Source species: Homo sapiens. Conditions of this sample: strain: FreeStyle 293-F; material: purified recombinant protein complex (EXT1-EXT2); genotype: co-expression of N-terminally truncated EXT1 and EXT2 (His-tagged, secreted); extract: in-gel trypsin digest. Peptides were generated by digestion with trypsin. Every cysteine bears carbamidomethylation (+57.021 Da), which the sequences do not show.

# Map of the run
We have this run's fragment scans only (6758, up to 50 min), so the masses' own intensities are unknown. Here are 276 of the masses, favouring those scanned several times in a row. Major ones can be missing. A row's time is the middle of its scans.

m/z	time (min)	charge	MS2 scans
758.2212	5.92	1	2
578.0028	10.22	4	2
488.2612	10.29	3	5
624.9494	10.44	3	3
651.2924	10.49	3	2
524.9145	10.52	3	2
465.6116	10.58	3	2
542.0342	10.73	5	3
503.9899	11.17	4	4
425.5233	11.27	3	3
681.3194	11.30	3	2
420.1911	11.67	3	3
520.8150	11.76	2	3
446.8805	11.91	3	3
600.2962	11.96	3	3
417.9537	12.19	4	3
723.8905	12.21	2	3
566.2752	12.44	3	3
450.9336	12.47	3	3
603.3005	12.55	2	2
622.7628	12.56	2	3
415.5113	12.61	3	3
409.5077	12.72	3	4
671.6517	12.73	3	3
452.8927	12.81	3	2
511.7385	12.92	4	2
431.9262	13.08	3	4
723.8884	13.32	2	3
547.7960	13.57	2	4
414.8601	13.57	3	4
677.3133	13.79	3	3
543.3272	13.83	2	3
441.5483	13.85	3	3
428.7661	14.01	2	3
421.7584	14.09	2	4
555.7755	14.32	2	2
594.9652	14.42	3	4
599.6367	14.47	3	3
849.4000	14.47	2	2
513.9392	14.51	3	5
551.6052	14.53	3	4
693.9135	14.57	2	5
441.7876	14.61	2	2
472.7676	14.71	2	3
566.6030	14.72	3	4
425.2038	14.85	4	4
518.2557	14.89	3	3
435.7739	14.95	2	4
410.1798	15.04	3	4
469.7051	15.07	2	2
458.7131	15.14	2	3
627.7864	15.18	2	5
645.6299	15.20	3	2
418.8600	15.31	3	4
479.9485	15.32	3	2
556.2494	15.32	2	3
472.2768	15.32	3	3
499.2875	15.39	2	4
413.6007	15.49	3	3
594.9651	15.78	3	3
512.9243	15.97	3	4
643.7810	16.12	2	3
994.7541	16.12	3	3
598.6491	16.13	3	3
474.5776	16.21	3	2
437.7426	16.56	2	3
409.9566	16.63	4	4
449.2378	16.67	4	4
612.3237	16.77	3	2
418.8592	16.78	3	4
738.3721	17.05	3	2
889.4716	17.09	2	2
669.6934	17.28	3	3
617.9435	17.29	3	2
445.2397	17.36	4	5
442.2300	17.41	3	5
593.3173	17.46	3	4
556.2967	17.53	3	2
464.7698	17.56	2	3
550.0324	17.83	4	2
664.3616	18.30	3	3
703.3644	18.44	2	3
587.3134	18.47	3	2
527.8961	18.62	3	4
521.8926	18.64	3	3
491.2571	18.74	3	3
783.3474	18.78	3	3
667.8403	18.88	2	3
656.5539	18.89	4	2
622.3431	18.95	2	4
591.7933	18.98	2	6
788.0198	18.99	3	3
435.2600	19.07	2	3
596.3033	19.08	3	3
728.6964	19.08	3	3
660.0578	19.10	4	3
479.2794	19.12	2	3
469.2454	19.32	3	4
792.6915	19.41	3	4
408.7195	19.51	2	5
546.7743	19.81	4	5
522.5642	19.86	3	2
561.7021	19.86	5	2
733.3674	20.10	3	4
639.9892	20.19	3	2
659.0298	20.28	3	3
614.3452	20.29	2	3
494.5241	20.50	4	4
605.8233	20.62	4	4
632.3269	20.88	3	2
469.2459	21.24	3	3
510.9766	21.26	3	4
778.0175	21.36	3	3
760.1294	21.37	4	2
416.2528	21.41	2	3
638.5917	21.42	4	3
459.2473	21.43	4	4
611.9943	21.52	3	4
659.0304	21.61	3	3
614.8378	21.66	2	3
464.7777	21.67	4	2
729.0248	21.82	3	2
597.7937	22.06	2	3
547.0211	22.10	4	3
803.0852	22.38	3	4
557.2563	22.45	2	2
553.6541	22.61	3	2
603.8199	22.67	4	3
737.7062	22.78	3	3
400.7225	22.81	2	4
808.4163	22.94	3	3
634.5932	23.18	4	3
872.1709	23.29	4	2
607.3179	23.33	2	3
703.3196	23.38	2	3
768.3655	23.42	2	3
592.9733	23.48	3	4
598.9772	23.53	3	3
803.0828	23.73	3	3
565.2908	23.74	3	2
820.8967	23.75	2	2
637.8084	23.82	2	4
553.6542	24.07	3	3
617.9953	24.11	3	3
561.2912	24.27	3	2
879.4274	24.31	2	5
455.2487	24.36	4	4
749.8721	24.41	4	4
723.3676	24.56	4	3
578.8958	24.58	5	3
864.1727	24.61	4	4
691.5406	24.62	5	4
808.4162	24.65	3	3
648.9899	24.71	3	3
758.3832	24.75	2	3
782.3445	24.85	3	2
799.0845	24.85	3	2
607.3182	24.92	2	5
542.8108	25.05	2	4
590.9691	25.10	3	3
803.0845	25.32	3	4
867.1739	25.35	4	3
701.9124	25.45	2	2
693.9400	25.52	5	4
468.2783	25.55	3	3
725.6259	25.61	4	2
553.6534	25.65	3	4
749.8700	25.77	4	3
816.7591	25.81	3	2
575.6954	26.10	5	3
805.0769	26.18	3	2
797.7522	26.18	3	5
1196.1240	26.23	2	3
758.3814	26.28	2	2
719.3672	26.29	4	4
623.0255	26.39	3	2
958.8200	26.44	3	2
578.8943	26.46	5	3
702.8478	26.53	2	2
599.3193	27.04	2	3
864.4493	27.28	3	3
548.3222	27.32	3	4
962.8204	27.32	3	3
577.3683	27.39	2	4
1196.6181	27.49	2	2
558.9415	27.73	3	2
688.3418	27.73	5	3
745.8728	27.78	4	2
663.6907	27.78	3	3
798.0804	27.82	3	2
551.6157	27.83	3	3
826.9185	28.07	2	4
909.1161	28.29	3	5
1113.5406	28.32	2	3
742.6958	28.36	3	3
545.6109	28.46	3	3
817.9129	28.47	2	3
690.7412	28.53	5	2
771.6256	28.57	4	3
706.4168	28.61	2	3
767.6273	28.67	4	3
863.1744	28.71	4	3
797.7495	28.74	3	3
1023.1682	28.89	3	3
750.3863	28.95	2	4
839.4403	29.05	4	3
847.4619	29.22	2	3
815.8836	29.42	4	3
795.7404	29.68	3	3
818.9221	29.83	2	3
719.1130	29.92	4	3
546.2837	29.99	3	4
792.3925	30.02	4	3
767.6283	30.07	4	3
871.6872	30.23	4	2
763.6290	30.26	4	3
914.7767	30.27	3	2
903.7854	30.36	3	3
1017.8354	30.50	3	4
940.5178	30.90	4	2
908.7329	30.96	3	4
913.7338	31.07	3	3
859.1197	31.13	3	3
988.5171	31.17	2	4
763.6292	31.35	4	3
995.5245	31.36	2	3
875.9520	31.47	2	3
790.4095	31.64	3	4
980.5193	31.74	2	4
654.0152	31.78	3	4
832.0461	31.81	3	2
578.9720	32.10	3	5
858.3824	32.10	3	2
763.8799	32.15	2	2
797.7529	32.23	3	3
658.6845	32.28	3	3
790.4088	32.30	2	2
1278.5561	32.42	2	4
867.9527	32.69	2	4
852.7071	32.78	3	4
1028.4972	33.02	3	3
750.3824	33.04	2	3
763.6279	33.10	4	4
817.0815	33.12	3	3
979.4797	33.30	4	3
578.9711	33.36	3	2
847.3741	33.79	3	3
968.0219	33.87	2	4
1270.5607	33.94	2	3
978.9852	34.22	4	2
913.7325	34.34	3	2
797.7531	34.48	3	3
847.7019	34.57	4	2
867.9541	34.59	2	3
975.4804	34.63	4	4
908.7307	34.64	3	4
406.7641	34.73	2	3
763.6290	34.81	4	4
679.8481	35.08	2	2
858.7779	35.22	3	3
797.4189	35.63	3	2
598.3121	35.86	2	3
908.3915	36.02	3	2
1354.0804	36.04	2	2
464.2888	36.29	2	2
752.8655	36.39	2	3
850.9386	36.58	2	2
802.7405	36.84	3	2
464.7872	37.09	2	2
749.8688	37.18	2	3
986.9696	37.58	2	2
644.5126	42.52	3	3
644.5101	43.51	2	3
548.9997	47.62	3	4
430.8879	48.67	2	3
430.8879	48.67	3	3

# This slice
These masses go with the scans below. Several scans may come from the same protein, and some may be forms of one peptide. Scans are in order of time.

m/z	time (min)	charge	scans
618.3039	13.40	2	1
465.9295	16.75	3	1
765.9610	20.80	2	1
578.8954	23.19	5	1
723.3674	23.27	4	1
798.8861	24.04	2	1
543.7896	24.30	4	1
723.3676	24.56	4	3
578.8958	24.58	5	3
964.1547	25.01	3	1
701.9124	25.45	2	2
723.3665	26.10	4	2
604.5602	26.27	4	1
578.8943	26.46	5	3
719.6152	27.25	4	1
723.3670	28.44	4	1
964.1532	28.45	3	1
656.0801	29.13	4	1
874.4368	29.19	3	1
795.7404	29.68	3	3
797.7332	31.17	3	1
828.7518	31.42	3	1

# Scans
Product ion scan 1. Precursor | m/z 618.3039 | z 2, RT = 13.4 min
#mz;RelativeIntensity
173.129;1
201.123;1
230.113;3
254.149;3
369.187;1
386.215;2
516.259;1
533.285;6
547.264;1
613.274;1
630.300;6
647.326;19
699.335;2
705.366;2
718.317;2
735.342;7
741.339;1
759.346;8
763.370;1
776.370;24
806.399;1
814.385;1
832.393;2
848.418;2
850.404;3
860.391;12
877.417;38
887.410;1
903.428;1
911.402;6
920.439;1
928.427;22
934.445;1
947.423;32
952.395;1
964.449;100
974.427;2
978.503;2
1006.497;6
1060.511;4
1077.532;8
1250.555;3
Candidate: ASISTENFRPN
How sure: confident
Peak annotations:
m/z 173.129: internal SI-CO
m/z 201.123: internal SI
m/z 230.113: y2
m/z 254.149: b3-H2O
m/z 369.187: y3-NH3
m/z 386.215: y3
m/z 516.259: y4-NH3
m/z 533.285: y4
m/z 547.264: internal ENFR
m/z 630.300: y5-NH3
m/z 647.326: y5
m/z 759.346: y6-NH3
m/z 776.370: y6
m/z 860.391: y7-NH3
m/z 877.417: y7
m/z 947.423: y8-NH3
m/z 964.449: y8
m/z 978.503: a9
m/z 1006.497: b9
m/z 1060.511: y9-NH3
m/z 1077.532: y9

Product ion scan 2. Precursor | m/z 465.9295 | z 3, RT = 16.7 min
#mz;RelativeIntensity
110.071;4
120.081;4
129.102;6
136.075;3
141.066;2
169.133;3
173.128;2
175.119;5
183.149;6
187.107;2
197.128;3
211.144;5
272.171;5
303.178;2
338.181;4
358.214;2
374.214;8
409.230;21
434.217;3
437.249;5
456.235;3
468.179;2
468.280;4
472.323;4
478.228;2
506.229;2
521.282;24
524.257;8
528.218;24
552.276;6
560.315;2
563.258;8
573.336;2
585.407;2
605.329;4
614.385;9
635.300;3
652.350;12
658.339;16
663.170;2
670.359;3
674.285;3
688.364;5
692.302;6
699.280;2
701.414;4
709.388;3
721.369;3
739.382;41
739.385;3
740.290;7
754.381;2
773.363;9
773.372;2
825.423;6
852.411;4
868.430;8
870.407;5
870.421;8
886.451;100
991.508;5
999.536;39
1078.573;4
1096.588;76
Candidate: VSIPLFSKDHPR
How sure: confident
Peak annotations:
m/z 110.071: imm H
m/z 120.081: imm F
m/z 175.119: y1
m/z 183.149: internal IP-CO
m/z 187.107: b2
m/z 211.144: internal IP
m/z 272.171: y2
m/z 358.214: internal PLF
m/z 409.230: y3
m/z 478.228: internal FSKD
m/z 524.257: y4
m/z 573.336: internal PLFSK
m/z 652.350: y5
m/z 688.364: internal PLFSKD
m/z 721.369: y6-H2O
m/z 739.385: y6
m/z 886.451: y7
m/z 999.536: y8
m/z 1078.573: y9-H2O
m/z 1096.588: y9

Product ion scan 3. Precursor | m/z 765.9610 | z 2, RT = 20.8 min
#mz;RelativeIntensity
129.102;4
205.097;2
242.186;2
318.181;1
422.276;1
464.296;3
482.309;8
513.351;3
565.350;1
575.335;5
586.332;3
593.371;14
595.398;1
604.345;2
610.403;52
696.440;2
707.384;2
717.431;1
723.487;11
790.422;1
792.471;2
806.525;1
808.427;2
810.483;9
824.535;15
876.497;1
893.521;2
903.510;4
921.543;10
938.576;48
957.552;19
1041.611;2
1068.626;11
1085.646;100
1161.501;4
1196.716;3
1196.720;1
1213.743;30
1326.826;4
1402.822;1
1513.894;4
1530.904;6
Candidate: GFLKFNTIPPLRK
How sure: confident
Peak annotations:
m/z 129.102: y1-H2O
m/z 205.097: b2
m/z 242.186: internal LK
m/z 318.181: b3
m/z 464.296: internal PPLR
m/z 513.351: y4
m/z 575.335: b5-H2O
m/z 593.371: y5-NH3
m/z 610.403: y5
m/z 707.384: b6
m/z 723.487: y6
m/z 790.422: b7-H2O
m/z 806.525: y7-H2O
m/z 808.427: b7
m/z 824.535: y7
m/z 903.510: b8-H2O
m/z 921.543: y8-NH3
m/z 938.576: y8
m/z 1068.626: y9-NH3
m/z 1085.646: y9
m/z 1196.716: y10-NH3
m/z 1213.743: y10
m/z 1326.826: y11

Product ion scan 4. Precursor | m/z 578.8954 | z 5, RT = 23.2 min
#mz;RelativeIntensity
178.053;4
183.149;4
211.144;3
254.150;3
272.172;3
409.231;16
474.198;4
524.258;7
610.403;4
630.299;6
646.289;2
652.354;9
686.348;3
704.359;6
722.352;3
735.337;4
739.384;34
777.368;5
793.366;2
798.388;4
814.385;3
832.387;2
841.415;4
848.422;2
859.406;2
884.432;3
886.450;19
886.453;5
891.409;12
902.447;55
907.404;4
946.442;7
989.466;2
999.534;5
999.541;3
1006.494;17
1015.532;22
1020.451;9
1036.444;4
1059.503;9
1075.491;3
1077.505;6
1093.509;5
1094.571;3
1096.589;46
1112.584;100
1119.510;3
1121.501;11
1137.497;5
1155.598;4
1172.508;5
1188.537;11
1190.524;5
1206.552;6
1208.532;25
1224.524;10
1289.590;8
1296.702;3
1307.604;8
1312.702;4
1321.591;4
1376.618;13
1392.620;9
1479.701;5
Relative to scan 2, the neutral mass is about 1494.67 Da heavier. The peaks in common include that scan's y2, y3, y4, y5, y6, y7 and y8.
Candidate: ASISTENFRPNFDVSIP[+15.9949]LFSKDHPR
How sure: tentative
Other contenders: ASISTENFRP[+15.9949]NFDVSIPLFSKDHPR [doubtful]
Peak annotations, assuming the first:
m/z 254.150: b3-H2O
m/z 272.172: y2
m/z 409.231: y3
m/z 474.198: internal PNFD
m/z 524.258: y4
m/z 652.354: y5
m/z 704.359: internal P[+15.9949]LFSKD
m/z 722.352: y6-NH3
m/z 739.384: y6
m/z 832.387: b8-H2O
m/z 886.453: y7
m/z 989.466: b9-NH3
m/z 999.534: y8
m/z 1006.494: b9
m/z 1094.571: y18 2+
m/z 1112.584: y9
m/z 1312.702: y11

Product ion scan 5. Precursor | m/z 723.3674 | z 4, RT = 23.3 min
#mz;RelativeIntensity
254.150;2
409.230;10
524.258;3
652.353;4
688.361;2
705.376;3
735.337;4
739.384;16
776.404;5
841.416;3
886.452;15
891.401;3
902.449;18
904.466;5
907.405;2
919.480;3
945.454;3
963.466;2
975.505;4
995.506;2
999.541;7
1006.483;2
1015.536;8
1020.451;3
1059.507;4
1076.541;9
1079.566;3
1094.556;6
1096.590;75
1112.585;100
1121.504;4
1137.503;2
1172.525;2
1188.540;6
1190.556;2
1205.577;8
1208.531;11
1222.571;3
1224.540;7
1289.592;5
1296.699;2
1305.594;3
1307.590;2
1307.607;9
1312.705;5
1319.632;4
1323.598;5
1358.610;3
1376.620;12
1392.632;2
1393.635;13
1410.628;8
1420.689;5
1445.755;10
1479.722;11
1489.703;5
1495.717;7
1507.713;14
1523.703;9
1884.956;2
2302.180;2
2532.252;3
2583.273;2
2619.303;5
Relative to scan 2, the neutral mass is about 1494.67 Da heavier. Shared peaks include that scan's y3, y4, y5, y6, y7, y8 and y9.
Candidate: ASISTENFRP[+15.9949]NFDVSIPLFSKDHPR
How sure: tentative
Other contenders: ASISTENFRPNFDVSIP[+15.9949]LFSKDHPR [doubtful]
Peak annotations, assuming the first:
m/z 254.150: b3-H2O
m/z 409.230: y3
m/z 524.258: y4
m/z 652.353: y5
m/z 688.361: internal PLFSKD
m/z 739.384: y6
m/z 886.452: y7
m/z 999.541: y8
m/z 1006.483: b9
m/z 1076.541: b19 2+
m/z 1079.566: y9-NH3
m/z 1094.556: y18 2+
m/z 1096.590: y9
m/z 1296.699: y11
m/z 1884.956: y16
m/z 2302.180: y19
m/z 2532.252: y21
m/z 2619.303: b23

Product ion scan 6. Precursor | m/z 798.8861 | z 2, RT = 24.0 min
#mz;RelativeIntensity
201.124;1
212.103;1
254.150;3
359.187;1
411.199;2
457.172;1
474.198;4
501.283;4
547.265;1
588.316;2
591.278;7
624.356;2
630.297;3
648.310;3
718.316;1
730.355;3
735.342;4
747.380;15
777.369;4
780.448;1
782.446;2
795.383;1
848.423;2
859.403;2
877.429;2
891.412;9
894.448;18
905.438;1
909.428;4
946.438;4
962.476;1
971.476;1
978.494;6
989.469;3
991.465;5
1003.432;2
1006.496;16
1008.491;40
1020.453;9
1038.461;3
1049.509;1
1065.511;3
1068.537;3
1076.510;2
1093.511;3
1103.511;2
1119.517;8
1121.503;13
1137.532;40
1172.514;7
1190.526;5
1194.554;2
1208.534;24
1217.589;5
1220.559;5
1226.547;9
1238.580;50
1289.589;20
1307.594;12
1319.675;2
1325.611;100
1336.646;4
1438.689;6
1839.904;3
Compared with scan 1, this peptide measures about 361.16 Da heavier. The peaks in common include that scan's b9. Shifted by that mass: scan 1's y2 to 591.278 (y5 here), y3 to 747.380 (y6 here), y4 to 894.448 (y7 here), y5 to 1008.491 (y8 here), y6 to 1137.532 (y9 here).
Candidate: ASISTENFRPNFDV
How sure: confident
Peak annotations:
m/z 201.124: internal SI
m/z 212.103: internal PN
m/z 254.150: b3-H2O
m/z 474.198: internal PNFD
m/z 547.265: internal ENFR
m/z 591.278: y5
m/z 730.355: y6-NH3
m/z 747.380: y6
m/z 894.448: y7
m/z 978.494: a9
m/z 989.469: b9-NH3
m/z 991.465: y8-NH3
m/z 1006.496: b9
m/z 1008.491: y8
m/z 1119.517: y9-H2O
m/z 1137.532: y9
m/z 1217.589: b11
m/z 1220.559: y10-H2O
m/z 1238.580: y10
m/z 1307.594: y11-H2O
m/z 1325.611: y11
m/z 1438.689: y12

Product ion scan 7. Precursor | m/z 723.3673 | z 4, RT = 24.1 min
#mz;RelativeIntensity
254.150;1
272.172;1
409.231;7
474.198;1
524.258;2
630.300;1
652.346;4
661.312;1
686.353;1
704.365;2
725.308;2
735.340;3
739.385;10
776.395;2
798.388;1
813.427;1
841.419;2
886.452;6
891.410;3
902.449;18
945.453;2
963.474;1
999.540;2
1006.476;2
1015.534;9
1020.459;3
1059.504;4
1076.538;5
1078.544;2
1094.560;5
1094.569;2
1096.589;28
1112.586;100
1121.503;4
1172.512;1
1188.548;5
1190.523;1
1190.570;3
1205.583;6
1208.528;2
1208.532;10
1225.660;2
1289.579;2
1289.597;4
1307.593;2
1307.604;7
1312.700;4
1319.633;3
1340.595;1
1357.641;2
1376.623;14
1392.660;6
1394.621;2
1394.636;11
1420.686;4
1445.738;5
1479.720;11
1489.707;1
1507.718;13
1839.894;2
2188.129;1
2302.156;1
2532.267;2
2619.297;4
Against scan 6, the neutral mass is about 1293.68 Da heavier. Shifted by that mass: scan 6's y7 to 2188.129 (y18 here), y8 to 2302.156 (y19 here), y10 to 2532.267 (y21 here).
Candidate: ASISTENFRPNFDVSIP[+15.9949]LFSKDHPR
How sure: leaning
Peak annotations:
m/z 254.150: b3-H2O
m/z 272.172: y2
m/z 409.231: y3
m/z 474.198: internal PNFD
m/z 524.258: y4
m/z 652.346: y5
m/z 704.365: internal P[+15.9949]LFSKD
m/z 739.385: y6
m/z 886.452: y7
m/z 999.540: y8
m/z 1076.538: b19 2+
m/z 1094.569: y18 2+
m/z 1112.586: y9
m/z 1225.660: y10
m/z 1312.700: y11
m/z 2188.129: y18
m/z 2302.156: y19
m/z 2532.267: y21
m/z 2619.297: b23

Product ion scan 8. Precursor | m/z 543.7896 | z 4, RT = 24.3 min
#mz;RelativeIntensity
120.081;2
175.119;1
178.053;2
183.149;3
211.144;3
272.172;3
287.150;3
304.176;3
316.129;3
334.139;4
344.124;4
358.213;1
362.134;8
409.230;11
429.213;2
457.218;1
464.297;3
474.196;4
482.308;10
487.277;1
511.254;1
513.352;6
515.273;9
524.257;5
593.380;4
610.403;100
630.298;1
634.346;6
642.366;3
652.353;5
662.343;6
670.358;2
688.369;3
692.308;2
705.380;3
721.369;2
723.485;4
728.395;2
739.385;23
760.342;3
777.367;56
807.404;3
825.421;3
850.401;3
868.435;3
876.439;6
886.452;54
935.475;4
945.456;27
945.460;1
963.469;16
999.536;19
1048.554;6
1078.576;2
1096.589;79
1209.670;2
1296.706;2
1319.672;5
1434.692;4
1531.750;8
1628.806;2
Compared with scan 2, the neutral mass is about 776.36 Da heavier. Recurring here: scan 2's y2, y3, y4, y5, y6, y7, y8 and y9. Shifted by that mass: scan 2's b2 to 963.469 (b8 here).
Candidate: FRPNFDVSIPLFSKDHPR
How sure: confident
Peak annotations:
m/z 120.081: imm F
m/z 175.119: y1
m/z 183.149: internal IP-CO
m/z 211.144: internal IP
m/z 272.172: y2
m/z 287.150: b2-NH3
m/z 304.176: b2
m/z 358.213: internal PLF
m/z 409.230: y3
m/z 474.196: internal PNFD
m/z 487.277: a4
m/z 515.273: b4
m/z 524.257: y4
m/z 634.346: y5-H2O
m/z 652.353: y5
m/z 662.343: b5
m/z 688.369: internal PLFSKD
m/z 721.369: y6-H2O
m/z 739.385: y6
m/z 760.342: b6-NH3
m/z 777.367: b6
m/z 868.435: y7-H2O
m/z 876.439: b7
m/z 886.452: y7
m/z 935.475: a8
m/z 945.456: b8-H2O
m/z 963.469: b8
m/z 999.536: y8
m/z 1078.576: y9-H2O
m/z 1096.589: y9
m/z 1209.670: y10
m/z 1296.706: y11

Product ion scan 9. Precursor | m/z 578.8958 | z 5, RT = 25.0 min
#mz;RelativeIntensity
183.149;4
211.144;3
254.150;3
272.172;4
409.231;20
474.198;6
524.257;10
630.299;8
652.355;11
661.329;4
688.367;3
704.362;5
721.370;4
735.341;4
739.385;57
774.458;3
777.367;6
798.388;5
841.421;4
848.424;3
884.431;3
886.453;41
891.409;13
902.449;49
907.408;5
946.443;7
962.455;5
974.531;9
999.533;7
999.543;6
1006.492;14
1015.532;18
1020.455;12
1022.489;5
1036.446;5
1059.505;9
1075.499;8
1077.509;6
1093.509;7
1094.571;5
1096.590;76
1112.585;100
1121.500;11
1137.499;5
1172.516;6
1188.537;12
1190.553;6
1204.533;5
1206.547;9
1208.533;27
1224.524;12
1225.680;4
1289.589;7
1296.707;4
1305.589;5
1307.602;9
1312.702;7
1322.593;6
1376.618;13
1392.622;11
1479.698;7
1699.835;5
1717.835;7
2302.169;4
Candidate: unassigned

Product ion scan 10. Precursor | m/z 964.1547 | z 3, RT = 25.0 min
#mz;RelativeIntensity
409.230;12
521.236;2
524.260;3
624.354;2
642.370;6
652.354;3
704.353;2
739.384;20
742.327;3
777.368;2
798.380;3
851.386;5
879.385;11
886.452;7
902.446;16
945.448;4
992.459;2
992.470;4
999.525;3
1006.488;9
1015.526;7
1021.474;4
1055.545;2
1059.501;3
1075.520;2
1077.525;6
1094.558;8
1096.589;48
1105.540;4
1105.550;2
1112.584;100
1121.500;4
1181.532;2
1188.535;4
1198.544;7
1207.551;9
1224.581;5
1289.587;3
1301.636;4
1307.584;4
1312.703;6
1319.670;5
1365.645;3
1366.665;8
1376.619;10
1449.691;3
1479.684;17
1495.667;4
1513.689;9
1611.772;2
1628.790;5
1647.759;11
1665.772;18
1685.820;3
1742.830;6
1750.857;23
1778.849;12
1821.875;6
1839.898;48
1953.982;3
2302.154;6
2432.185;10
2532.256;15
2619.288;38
Relative to scan 8, this peptide measures about 718.31 Da heavier. Shared peaks include scan 8's y3, y4, y5, y6, y7 and y8.
Candidate: ASISTENFRPNFDVSIP[+15.9949]LFSKDHPR
How sure: leaning
Peak annotations:
m/z 409.230: y3
m/z 524.260: y4
m/z 652.354: y5
m/z 739.384: y6
m/z 886.452: y7
m/z 999.525: y8
m/z 1006.488: b9
m/z 1094.558: y18 2+
m/z 1112.584: y9
m/z 1301.636: b23-NH3 2+
m/z 1312.703: y11
m/z 1479.684: b13
m/z 1647.759: b15-H2O
m/z 1665.772: b15
m/z 1778.849: b16
m/z 2302.154: y19
m/z 2532.256: y21
m/z 2619.288: b23

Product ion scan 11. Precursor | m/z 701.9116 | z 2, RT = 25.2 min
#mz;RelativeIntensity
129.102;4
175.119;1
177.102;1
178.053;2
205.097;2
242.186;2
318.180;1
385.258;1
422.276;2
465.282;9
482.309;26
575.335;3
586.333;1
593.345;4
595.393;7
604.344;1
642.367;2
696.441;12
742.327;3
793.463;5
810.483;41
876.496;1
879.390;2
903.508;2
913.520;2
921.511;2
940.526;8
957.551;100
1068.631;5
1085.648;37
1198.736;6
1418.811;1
Relative to scan 3, this peptide measures about 128.10 Da lighter. The peaks in common include that scan's b2 and b3. Shifted by that mass: scan 3's y4 to 385.258 (y3 here), y5 to 482.309 (y4 here), y6 to 595.393 (y5 here), y7 to 696.441 (y6 here), y8 to 810.483 (y7 here).
Candidate: GFLKFNTIPPLR
How sure: confident
Peak annotations:
m/z 175.119: y1
m/z 177.102: a2
m/z 205.097: b2
m/z 242.186: internal LK
m/z 318.180: b3
m/z 385.258: y3
m/z 465.282: y4-NH3
m/z 482.309: y4
m/z 575.335: b5-H2O
m/z 593.345: b5
m/z 595.393: y5
m/z 696.441: y6
m/z 793.463: y7-NH3
m/z 810.483: y7
m/z 903.508: b8-H2O
m/z 921.511: b8
m/z 940.526: y8-NH3
m/z 957.551: y8
m/z 1085.648: y9
m/z 1198.736: y10

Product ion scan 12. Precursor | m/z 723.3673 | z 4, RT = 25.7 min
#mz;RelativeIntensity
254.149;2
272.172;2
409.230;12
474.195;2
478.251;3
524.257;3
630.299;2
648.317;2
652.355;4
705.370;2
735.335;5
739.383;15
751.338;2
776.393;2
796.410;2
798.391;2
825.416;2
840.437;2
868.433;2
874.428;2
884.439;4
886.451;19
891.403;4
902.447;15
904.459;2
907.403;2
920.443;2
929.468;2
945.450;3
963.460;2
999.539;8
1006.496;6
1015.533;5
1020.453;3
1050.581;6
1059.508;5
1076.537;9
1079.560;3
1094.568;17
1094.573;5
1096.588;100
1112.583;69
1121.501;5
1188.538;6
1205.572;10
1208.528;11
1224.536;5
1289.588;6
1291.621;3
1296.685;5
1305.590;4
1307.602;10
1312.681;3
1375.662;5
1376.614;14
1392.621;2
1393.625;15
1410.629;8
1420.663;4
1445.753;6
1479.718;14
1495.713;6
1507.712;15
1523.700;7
Candidate: ASISTENFRP[+15.9949]NFDVSIPLFSKDHPR
How sure: doubtful
Other contenders: ASISTENFRPNFDVSIP[+15.9949]LFSKDHPR [doubtful]
Peak annotations, assuming the first:
m/z 254.149: b3-H2O
m/z 272.172: y2
m/z 409.230: y3
m/z 524.257: y4
m/z 652.355: y5
m/z 739.383: y6
m/z 868.433: y7-H2O
m/z 886.451: y7
m/z 999.539: y8
m/z 1006.496: b9
m/z 1076.537: b19 2+
m/z 1079.560: y9-NH3
m/z 1094.568: y18 2+
m/z 1096.588: y9

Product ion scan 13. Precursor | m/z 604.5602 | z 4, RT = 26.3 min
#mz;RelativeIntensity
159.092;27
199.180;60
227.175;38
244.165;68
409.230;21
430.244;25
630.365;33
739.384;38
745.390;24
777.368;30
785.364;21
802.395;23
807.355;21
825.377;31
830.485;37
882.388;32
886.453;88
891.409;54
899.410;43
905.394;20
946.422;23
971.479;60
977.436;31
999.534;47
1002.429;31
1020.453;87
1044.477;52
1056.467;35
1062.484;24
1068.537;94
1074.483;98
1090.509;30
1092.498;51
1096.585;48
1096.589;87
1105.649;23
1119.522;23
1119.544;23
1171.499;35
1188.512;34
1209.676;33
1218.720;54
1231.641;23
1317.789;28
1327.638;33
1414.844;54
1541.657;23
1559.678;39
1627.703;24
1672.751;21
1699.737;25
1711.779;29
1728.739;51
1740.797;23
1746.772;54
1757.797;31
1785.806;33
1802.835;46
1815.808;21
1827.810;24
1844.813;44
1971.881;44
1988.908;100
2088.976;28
Against scan 8, the neutral mass is about 243.08 Da heavier. Recurring here: that scan's y3, y6, y7, y8, y9 and y10. Moved by the same mass: that scan's b6 to 1020.453 (b8 here), b7 to 1119.522 (b9 here).
Candidate: ENFRPNFDVSIPLFSKDHPR
How sure: fairly confident
Peak annotations:
m/z 409.230: y3
m/z 739.384: y6
m/z 886.453: y7
m/z 999.534: y8
m/z 1020.453: b8
m/z 1096.589: y9
m/z 1119.522: b9
m/z 1209.676: y10

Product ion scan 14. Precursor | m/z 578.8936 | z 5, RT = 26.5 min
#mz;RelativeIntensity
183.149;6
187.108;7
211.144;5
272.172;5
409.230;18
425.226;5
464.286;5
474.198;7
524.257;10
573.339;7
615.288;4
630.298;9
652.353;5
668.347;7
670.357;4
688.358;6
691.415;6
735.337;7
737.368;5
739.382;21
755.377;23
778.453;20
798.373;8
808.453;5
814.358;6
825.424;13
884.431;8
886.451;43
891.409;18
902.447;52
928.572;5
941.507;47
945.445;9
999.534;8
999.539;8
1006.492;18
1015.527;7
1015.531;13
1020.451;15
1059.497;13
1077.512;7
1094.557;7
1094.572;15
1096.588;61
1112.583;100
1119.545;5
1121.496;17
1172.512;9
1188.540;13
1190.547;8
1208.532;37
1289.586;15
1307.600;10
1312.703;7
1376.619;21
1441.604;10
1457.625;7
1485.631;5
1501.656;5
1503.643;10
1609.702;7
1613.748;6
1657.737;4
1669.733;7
Candidate: no confident match

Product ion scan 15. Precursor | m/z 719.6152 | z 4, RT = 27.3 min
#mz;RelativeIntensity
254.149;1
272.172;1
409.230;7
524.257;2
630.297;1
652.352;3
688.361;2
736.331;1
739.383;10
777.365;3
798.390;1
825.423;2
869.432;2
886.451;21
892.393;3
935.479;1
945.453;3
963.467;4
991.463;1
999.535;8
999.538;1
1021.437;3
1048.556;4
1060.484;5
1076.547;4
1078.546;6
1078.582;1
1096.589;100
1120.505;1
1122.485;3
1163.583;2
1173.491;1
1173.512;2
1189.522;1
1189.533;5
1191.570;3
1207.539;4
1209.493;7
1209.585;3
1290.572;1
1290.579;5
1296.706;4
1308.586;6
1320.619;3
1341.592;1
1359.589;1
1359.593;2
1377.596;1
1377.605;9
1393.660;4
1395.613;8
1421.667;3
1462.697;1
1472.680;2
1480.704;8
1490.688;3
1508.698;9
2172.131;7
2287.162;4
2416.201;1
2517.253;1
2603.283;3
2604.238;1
Compared with scan 13, this peptide measures about 460.22 Da heavier. The peaks in common include scan 13's y3, y6, y7, y8 and y9.
Candidate: ASISTENFRPN[+0.9840]FDVSIPLFSKDHPR
How sure: leaning
Other contenders: ASISTEN[+0.9840]FRPNFDVSIPLFSKDHPR [doubtful]
Peak annotations, assuming the first:
m/z 254.149: b3-H2O
m/z 272.172: y2
m/z 409.230: y3
m/z 524.257: y4
m/z 652.352: y5
m/z 688.361: internal PLFSKD
m/z 739.383: y6
m/z 869.432: y7-NH3
m/z 886.451: y7
m/z 935.479: y16 2+
m/z 999.538: y8
m/z 1078.546: y18-NH3 2+
m/z 1078.582: y9-H2O
m/z 1096.589: y9
m/z 1296.706: y11
m/z 2287.162: y19
m/z 2416.201: y20
m/z 2517.253: y21

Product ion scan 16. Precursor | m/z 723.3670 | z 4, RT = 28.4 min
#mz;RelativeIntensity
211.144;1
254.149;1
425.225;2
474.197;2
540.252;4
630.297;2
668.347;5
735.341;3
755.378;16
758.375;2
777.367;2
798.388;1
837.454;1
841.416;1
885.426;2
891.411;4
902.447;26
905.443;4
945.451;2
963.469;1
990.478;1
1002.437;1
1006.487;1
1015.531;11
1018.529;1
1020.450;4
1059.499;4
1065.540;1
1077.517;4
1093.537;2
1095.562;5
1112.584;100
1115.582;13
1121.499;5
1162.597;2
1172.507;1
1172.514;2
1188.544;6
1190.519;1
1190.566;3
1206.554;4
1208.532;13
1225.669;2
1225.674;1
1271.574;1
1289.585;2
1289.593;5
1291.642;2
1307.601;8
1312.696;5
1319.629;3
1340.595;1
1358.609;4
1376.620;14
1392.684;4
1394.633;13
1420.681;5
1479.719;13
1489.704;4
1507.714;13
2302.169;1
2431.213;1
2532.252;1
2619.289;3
Candidate: ASISTENFRPNFDVSIPLFSKDH[+15.9949]PR
How sure: tentative
Other contenders: ASISTENFRPNFDVSIPLFSKDHP[+15.9949]R [doubtful]
Peak annotations, assuming the first:
m/z 211.144: internal IP
m/z 254.149: b3-H2O
m/z 425.225: y3
m/z 474.197: internal PNFD
m/z 540.252: y4
m/z 668.347: y5
m/z 755.378: y6
m/z 885.426: y7-NH3
m/z 902.447: y7
m/z 1006.487: b9
m/z 1015.531: y8
m/z 1095.562: y9-NH3
m/z 1112.584: y9
m/z 1225.669: y10
m/z 1312.696: y11
m/z 2302.169: y19
m/z 2431.213: y20
m/z 2532.252: y21
m/z 2619.289: b23

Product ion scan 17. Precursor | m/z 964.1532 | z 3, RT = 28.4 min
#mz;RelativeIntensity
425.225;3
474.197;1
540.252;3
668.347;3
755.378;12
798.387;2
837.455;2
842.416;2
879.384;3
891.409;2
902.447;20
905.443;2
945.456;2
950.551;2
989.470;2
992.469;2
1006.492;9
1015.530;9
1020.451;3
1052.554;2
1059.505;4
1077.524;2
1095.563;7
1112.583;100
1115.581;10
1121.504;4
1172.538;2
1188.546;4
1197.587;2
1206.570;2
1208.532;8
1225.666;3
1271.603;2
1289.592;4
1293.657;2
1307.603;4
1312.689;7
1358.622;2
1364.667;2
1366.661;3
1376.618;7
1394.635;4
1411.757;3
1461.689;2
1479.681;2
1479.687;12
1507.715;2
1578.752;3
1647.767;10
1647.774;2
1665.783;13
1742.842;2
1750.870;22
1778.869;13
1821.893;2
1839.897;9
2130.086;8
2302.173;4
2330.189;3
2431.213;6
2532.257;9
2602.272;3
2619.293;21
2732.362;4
Candidate: ASISTENFRPNFDVSIPLFSKDH[+15.9949]PR
How sure: tentative
Other contenders: ASISTENFRPNFDVSIPLFSKDHP[+15.9949]R [doubtful]
Peak annotations, assuming the first:
m/z 425.225: y3
m/z 474.197: internal PNFD
m/z 540.252: y4
m/z 668.347: y5
m/z 755.378: y6
m/z 902.447: y7
m/z 989.470: b9-NH3
m/z 1006.492: b9
m/z 1015.530: y8
m/z 1095.563: y9-NH3
m/z 1112.583: y9
m/z 1225.666: y10
m/z 1312.689: y11
m/z 1364.667: b12
m/z 1411.757: y12
m/z 1479.687: b13
m/z 1578.752: b14
m/z 1647.774: b15-H2O
m/z 1665.783: b15
m/z 1750.870: a16
m/z 1778.869: b16
m/z 2302.173: y19
m/z 2431.213: y20
m/z 2532.257: y21
m/z 2602.272: b23-NH3
m/z 2619.293: b23
m/z 2732.362: y23

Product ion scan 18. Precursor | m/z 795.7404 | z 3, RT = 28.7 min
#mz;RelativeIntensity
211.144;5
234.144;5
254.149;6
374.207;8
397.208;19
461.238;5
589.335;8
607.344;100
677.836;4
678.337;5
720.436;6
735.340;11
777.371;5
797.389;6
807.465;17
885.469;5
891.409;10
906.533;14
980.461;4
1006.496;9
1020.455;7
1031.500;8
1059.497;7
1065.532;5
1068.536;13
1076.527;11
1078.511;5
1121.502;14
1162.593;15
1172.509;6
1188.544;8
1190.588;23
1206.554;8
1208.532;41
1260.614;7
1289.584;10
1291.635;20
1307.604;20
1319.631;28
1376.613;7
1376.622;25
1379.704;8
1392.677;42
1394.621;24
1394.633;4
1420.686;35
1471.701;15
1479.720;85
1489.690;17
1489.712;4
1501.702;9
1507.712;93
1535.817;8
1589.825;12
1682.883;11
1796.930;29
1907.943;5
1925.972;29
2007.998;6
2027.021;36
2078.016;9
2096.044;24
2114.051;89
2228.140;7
Candidate: ASISTENFRPNFDVSIP[+15.9949]LFSK
How sure: doubtful
Peak annotations:
m/z 234.144: y2
m/z 254.149: b3-H2O
m/z 374.207: internal P[+15.9949]LF
m/z 461.238: internal P[+15.9949]LFS
m/z 589.335: y5-H2O
m/z 607.344: y5
m/z 720.436: y6
m/z 807.465: y7
m/z 906.533: y8
m/z 1006.496: b9
m/z 1076.527: b19 2+
m/z 1379.704: y12
m/z 1535.817: y13
m/z 1682.883: y14
m/z 1796.930: y15
m/z 1907.943: y16-H2O
m/z 1925.972: y16
m/z 2027.021: y17
m/z 2096.044: y18-H2O
m/z 2114.051: y18

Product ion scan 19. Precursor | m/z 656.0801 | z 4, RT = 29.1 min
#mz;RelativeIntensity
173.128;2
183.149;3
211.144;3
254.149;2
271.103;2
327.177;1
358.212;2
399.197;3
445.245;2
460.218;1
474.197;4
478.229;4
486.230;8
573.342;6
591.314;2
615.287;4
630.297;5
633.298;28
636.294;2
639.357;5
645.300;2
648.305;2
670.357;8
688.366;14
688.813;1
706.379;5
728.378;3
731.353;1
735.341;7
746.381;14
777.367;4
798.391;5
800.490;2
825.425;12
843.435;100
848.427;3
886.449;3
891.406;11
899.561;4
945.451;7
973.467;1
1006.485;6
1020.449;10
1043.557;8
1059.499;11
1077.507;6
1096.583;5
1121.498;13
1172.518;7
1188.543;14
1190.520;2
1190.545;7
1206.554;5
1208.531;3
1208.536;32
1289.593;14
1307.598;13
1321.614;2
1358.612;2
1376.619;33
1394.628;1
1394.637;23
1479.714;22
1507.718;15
Candidate: ASISTENFRPNFDVSIPLFSKDH
How sure: fairly confident
Peak annotations:
m/z 254.149: b3-H2O
m/z 271.103: y2
m/z 358.212: internal PLF
m/z 399.197: y3
m/z 445.245: internal PLFS
m/z 474.197: internal PNFD
m/z 478.229: internal FSKD
m/z 486.230: y4
m/z 573.342: internal PLFSK
m/z 591.314: y15 3+
m/z 615.287: y5-H2O
m/z 633.298: y5
m/z 688.366: internal PLFSKD
m/z 728.378: y6-H2O
m/z 746.381: y6
m/z 825.425: y7-H2O
m/z 843.435: y7
m/z 886.449: y15 2+
m/z 1006.485: b9
m/z 1043.557: y9

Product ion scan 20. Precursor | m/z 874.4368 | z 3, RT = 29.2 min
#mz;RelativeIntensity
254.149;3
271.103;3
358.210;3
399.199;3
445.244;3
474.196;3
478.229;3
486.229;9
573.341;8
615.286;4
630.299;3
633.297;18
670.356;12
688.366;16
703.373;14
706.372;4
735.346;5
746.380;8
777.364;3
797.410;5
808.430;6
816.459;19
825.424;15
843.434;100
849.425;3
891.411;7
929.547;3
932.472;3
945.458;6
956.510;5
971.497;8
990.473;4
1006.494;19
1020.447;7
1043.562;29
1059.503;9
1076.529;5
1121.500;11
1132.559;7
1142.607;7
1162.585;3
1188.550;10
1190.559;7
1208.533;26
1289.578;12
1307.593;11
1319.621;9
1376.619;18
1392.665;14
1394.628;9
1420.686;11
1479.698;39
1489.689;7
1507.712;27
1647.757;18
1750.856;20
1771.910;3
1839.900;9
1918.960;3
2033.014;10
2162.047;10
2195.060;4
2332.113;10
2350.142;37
Same neutral mass as scan 19, in a different charge state and at about the same time. Recurring here: scan 19's b9, y2, y3, y4, y5, y6, y7 and y9.
Candidate: ASISTENFRPNFDVSIPLFSKDH
How sure: confident
Peak annotations:
m/z 254.149: b3-H2O
m/z 271.103: y2
m/z 358.210: internal PLF
m/z 399.199: y3
m/z 445.244: internal PLFS
m/z 474.196: internal PNFD
m/z 478.229: internal FSKD
m/z 486.229: y4
m/z 573.341: internal PLFSK
m/z 615.286: y5-H2O
m/z 633.297: y5
m/z 688.366: internal PLFSKD
m/z 746.380: y6
m/z 825.424: y7-H2O
m/z 843.434: y7
m/z 956.510: y8
m/z 1006.494: b9
m/z 1043.562: y9
m/z 1142.607: y10
m/z 1479.698: b13
m/z 1647.757: b15-H2O
m/z 1771.910: y15
m/z 1918.960: y16
m/z 2033.014: y17
m/z 2162.047: y18
m/z 2332.113: y20-H2O
m/z 2350.142: y20

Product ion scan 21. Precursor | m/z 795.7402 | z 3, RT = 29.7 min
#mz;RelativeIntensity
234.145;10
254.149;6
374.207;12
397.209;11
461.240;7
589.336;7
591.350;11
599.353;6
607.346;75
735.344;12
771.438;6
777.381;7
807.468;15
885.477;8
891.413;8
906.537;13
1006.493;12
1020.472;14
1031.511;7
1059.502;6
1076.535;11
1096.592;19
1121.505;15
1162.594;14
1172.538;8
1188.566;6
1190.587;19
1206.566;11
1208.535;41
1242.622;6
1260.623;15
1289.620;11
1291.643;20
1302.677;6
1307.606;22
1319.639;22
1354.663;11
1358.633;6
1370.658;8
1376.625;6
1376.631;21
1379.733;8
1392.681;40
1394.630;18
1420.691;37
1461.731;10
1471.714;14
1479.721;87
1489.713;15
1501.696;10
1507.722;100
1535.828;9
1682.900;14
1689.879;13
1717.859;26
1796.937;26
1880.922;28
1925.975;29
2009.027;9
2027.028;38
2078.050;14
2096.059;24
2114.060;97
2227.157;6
Compared with scan 20, the neutral mass is about 236.09 Da lighter. Recurring here: scan 20's b9. Moved by the same mass: that scan's y7 to 607.346 (y5 here), y9 to 807.468 (y7 here), y10 to 906.537 (y8 here), y15 to 1535.828 (y13 here), y16 to 1682.900 (y14 here).
Candidate: ASISTENFRPNFDVSIP[+15.9949]LFSK
How sure: tentative
Peak annotations:
m/z 234.145: y2
m/z 254.149: b3-H2O
m/z 374.207: internal P[+15.9949]LF
m/z 461.240: internal P[+15.9949]LFS
m/z 589.336: y5-H2O
m/z 607.346: y5
m/z 807.468: y7
m/z 906.537: y8
m/z 1006.493: b9
m/z 1076.535: b19 2+
m/z 1379.733: y12
m/z 1535.828: y13
m/z 1682.900: y14
m/z 1796.937: y15
m/z 1925.975: y16
m/z 2009.027: y17-H2O
m/z 2027.028: y17
m/z 2096.059: y18-H2O
m/z 2114.060: y18
m/z 2227.157: y19

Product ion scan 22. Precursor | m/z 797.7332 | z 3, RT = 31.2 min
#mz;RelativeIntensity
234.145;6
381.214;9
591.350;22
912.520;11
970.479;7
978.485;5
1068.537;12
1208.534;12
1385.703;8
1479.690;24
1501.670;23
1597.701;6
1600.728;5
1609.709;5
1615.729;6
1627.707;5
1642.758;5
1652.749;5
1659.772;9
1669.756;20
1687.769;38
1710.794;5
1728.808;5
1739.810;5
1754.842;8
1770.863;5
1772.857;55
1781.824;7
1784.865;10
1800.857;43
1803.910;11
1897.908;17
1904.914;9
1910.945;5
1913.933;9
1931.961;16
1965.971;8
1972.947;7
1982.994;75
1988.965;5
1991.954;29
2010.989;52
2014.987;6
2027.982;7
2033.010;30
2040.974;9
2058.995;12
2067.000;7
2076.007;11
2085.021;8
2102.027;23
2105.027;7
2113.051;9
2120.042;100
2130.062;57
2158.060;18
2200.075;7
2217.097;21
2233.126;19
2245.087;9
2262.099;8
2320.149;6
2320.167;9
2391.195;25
Relative to scan 6, this peptide measures about 794.42 Da heavier. Shifted by that mass: that scan's y5 to 1385.703 (y12 here), y9 to 1931.961 (y16 here), y10 to 2033.010 (y17 here), y11 to 2120.042 (y18 here), y12 to 2233.126 (y19 here).
Candidate: ASISTENFRPNFDVSIPLFSK plus a sodium ion in place of a proton (+21.982 Da), site not determined
How sure: fairly confident
Peak annotations:
m/z 234.145: y2
m/z 381.214: y3
m/z 591.350: y5
m/z 1385.703: y12
m/z 1501.670: b13
m/z 1600.728: b14
m/z 1659.772: a15
m/z 1669.756: b15-H2O
m/z 1687.769: b15
m/z 1772.857: a16
m/z 1800.857: b16
m/z 1897.908: b17
m/z 1931.961: y16
m/z 1982.994: a18
m/z 2010.989: b18
m/z 2014.987: y17-H2O
m/z 2033.010: y17
m/z 2102.027: y18-H2O
m/z 2120.042: y18
m/z 2130.062: a19
m/z 2158.060: b19
m/z 2217.097: a20
m/z 2233.126: y19
m/z 2245.087: b20
m/z 2320.167: y20
m/z 2391.195: precursor

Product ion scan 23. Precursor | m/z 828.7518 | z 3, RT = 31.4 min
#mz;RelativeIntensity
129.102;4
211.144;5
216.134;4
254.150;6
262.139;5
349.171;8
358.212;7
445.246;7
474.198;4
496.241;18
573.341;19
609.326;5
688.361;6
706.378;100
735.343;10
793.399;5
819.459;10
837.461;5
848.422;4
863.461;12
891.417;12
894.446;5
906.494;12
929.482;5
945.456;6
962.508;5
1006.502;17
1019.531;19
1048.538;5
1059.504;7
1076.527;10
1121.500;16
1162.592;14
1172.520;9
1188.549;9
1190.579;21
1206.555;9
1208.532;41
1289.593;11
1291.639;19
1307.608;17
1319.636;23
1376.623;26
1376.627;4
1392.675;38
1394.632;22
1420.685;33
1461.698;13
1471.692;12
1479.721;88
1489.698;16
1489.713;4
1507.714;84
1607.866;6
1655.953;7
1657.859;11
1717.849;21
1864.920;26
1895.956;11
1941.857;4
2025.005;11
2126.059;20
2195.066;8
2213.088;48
Relative to scan 20, this peptide measures about 137.05 Da lighter. The peaks in common include scan 20's b9. Shifted by that mass: that scan's y3 to 262.139 (y2 here), y4 to 349.171 (y3 here), y5 to 496.241 (y4 here), y6 to 609.326 (y5 here), y7 to 706.378 (y6 here).
Candidate: ASISTENFRPNFDVSIPLFSKD
How sure: confident
Peak annotations:
m/z 254.150: b3-H2O
m/z 262.139: y2
m/z 349.171: y3
m/z 358.212: internal PLF
m/z 445.246: internal PLFS
m/z 474.198: internal PNFD
m/z 496.241: y4
m/z 573.341: internal PLFSK
m/z 609.326: y5
m/z 688.361: y6-H2O
m/z 706.378: y6
m/z 819.459: y7
m/z 906.494: y8
m/z 1006.502: b9
m/z 1895.956: y16
m/z 2025.005: y17
m/z 2126.059: y18
m/z 2195.066: y19-H2O
m/z 2213.088: y19

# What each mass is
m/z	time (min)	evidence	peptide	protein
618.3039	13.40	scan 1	ASISTENFRPN	EXT1
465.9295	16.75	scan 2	VSIPLFSKDHPR	EXT1
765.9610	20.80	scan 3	GFLKFNTIPPLRK	EXT1
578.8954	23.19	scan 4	ASISTENFRPNFDVSIP[+15.9949]LFSKDHPR (uncertain)	EXT1, if the peptide is right
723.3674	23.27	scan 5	ASISTENFRP[+15.9949]NFDVSIPLFSKDHPR (uncertain)	EXT1, if the peptide is right
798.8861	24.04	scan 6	ASISTENFRPNFDV	EXT1
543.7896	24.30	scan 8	FRPNFDVSIPLFSKDHPR	EXT1
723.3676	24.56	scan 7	ASISTENFRPNFDVSIP[+15.9949]LFSKDHPR (uncertain)	EXT1, if the peptide is right
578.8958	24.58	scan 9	not assigned	-
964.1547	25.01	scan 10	ASISTENFRPNFDVSIP[+15.9949]LFSKDHPR (uncertain)	EXT1, if the peptide is right
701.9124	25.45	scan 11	GFLKFNTIPPLR	EXT1
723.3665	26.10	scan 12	ASISTENFRP[+15.9949]NFDVSIPLFSKDHPR (only a guess)	EXT1, if the peptide is right
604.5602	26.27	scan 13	ENFRPNFDVSIPLFSKDHPR	EXT1
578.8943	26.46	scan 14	not assigned	-
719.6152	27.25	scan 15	ASISTENFRPN[+0.9840]FDVSIPLFSKDHPR (site uncertain)	EXT1
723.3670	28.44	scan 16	ASISTENFRPNFDVSIPLFSKDH[+15.9949]PR (only a guess)	EXT1, if the peptide is right
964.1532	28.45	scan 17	ASISTENFRPNFDVSIPLFSKDH[+15.9949]PR (only a guess)	EXT1, if the peptide is right
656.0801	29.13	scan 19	ASISTENFRPNFDVSIPLFSKDH	EXT1
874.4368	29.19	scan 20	ASISTENFRPNFDVSIPLFSKDH	EXT1
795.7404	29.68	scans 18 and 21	ASISTENFRPNFDVSIP[+15.9949]LFSK (uncertain)	EXT1, if the peptide is right
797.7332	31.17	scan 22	ASISTENFRPNFDVSIPLFSK, carrying a sodium ion in place of a proton (+21.982 Da) at an undetermined site	EXT1
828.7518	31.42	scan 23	ASISTENFRPNFDVSIPLFSKD	EXT1

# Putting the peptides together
- Scans 1, 2, 3, 6, 8, 11, 13, 15, 19, 20, 22 and 23: 11 peptides of Exostosin-1 (EXT1, Q16394). These scans cover residues 219-243 and 249-261 of its 746 residues. Scans 4, 5, 7, 10, 12, 16, 17, 18 and 21 may belong here too.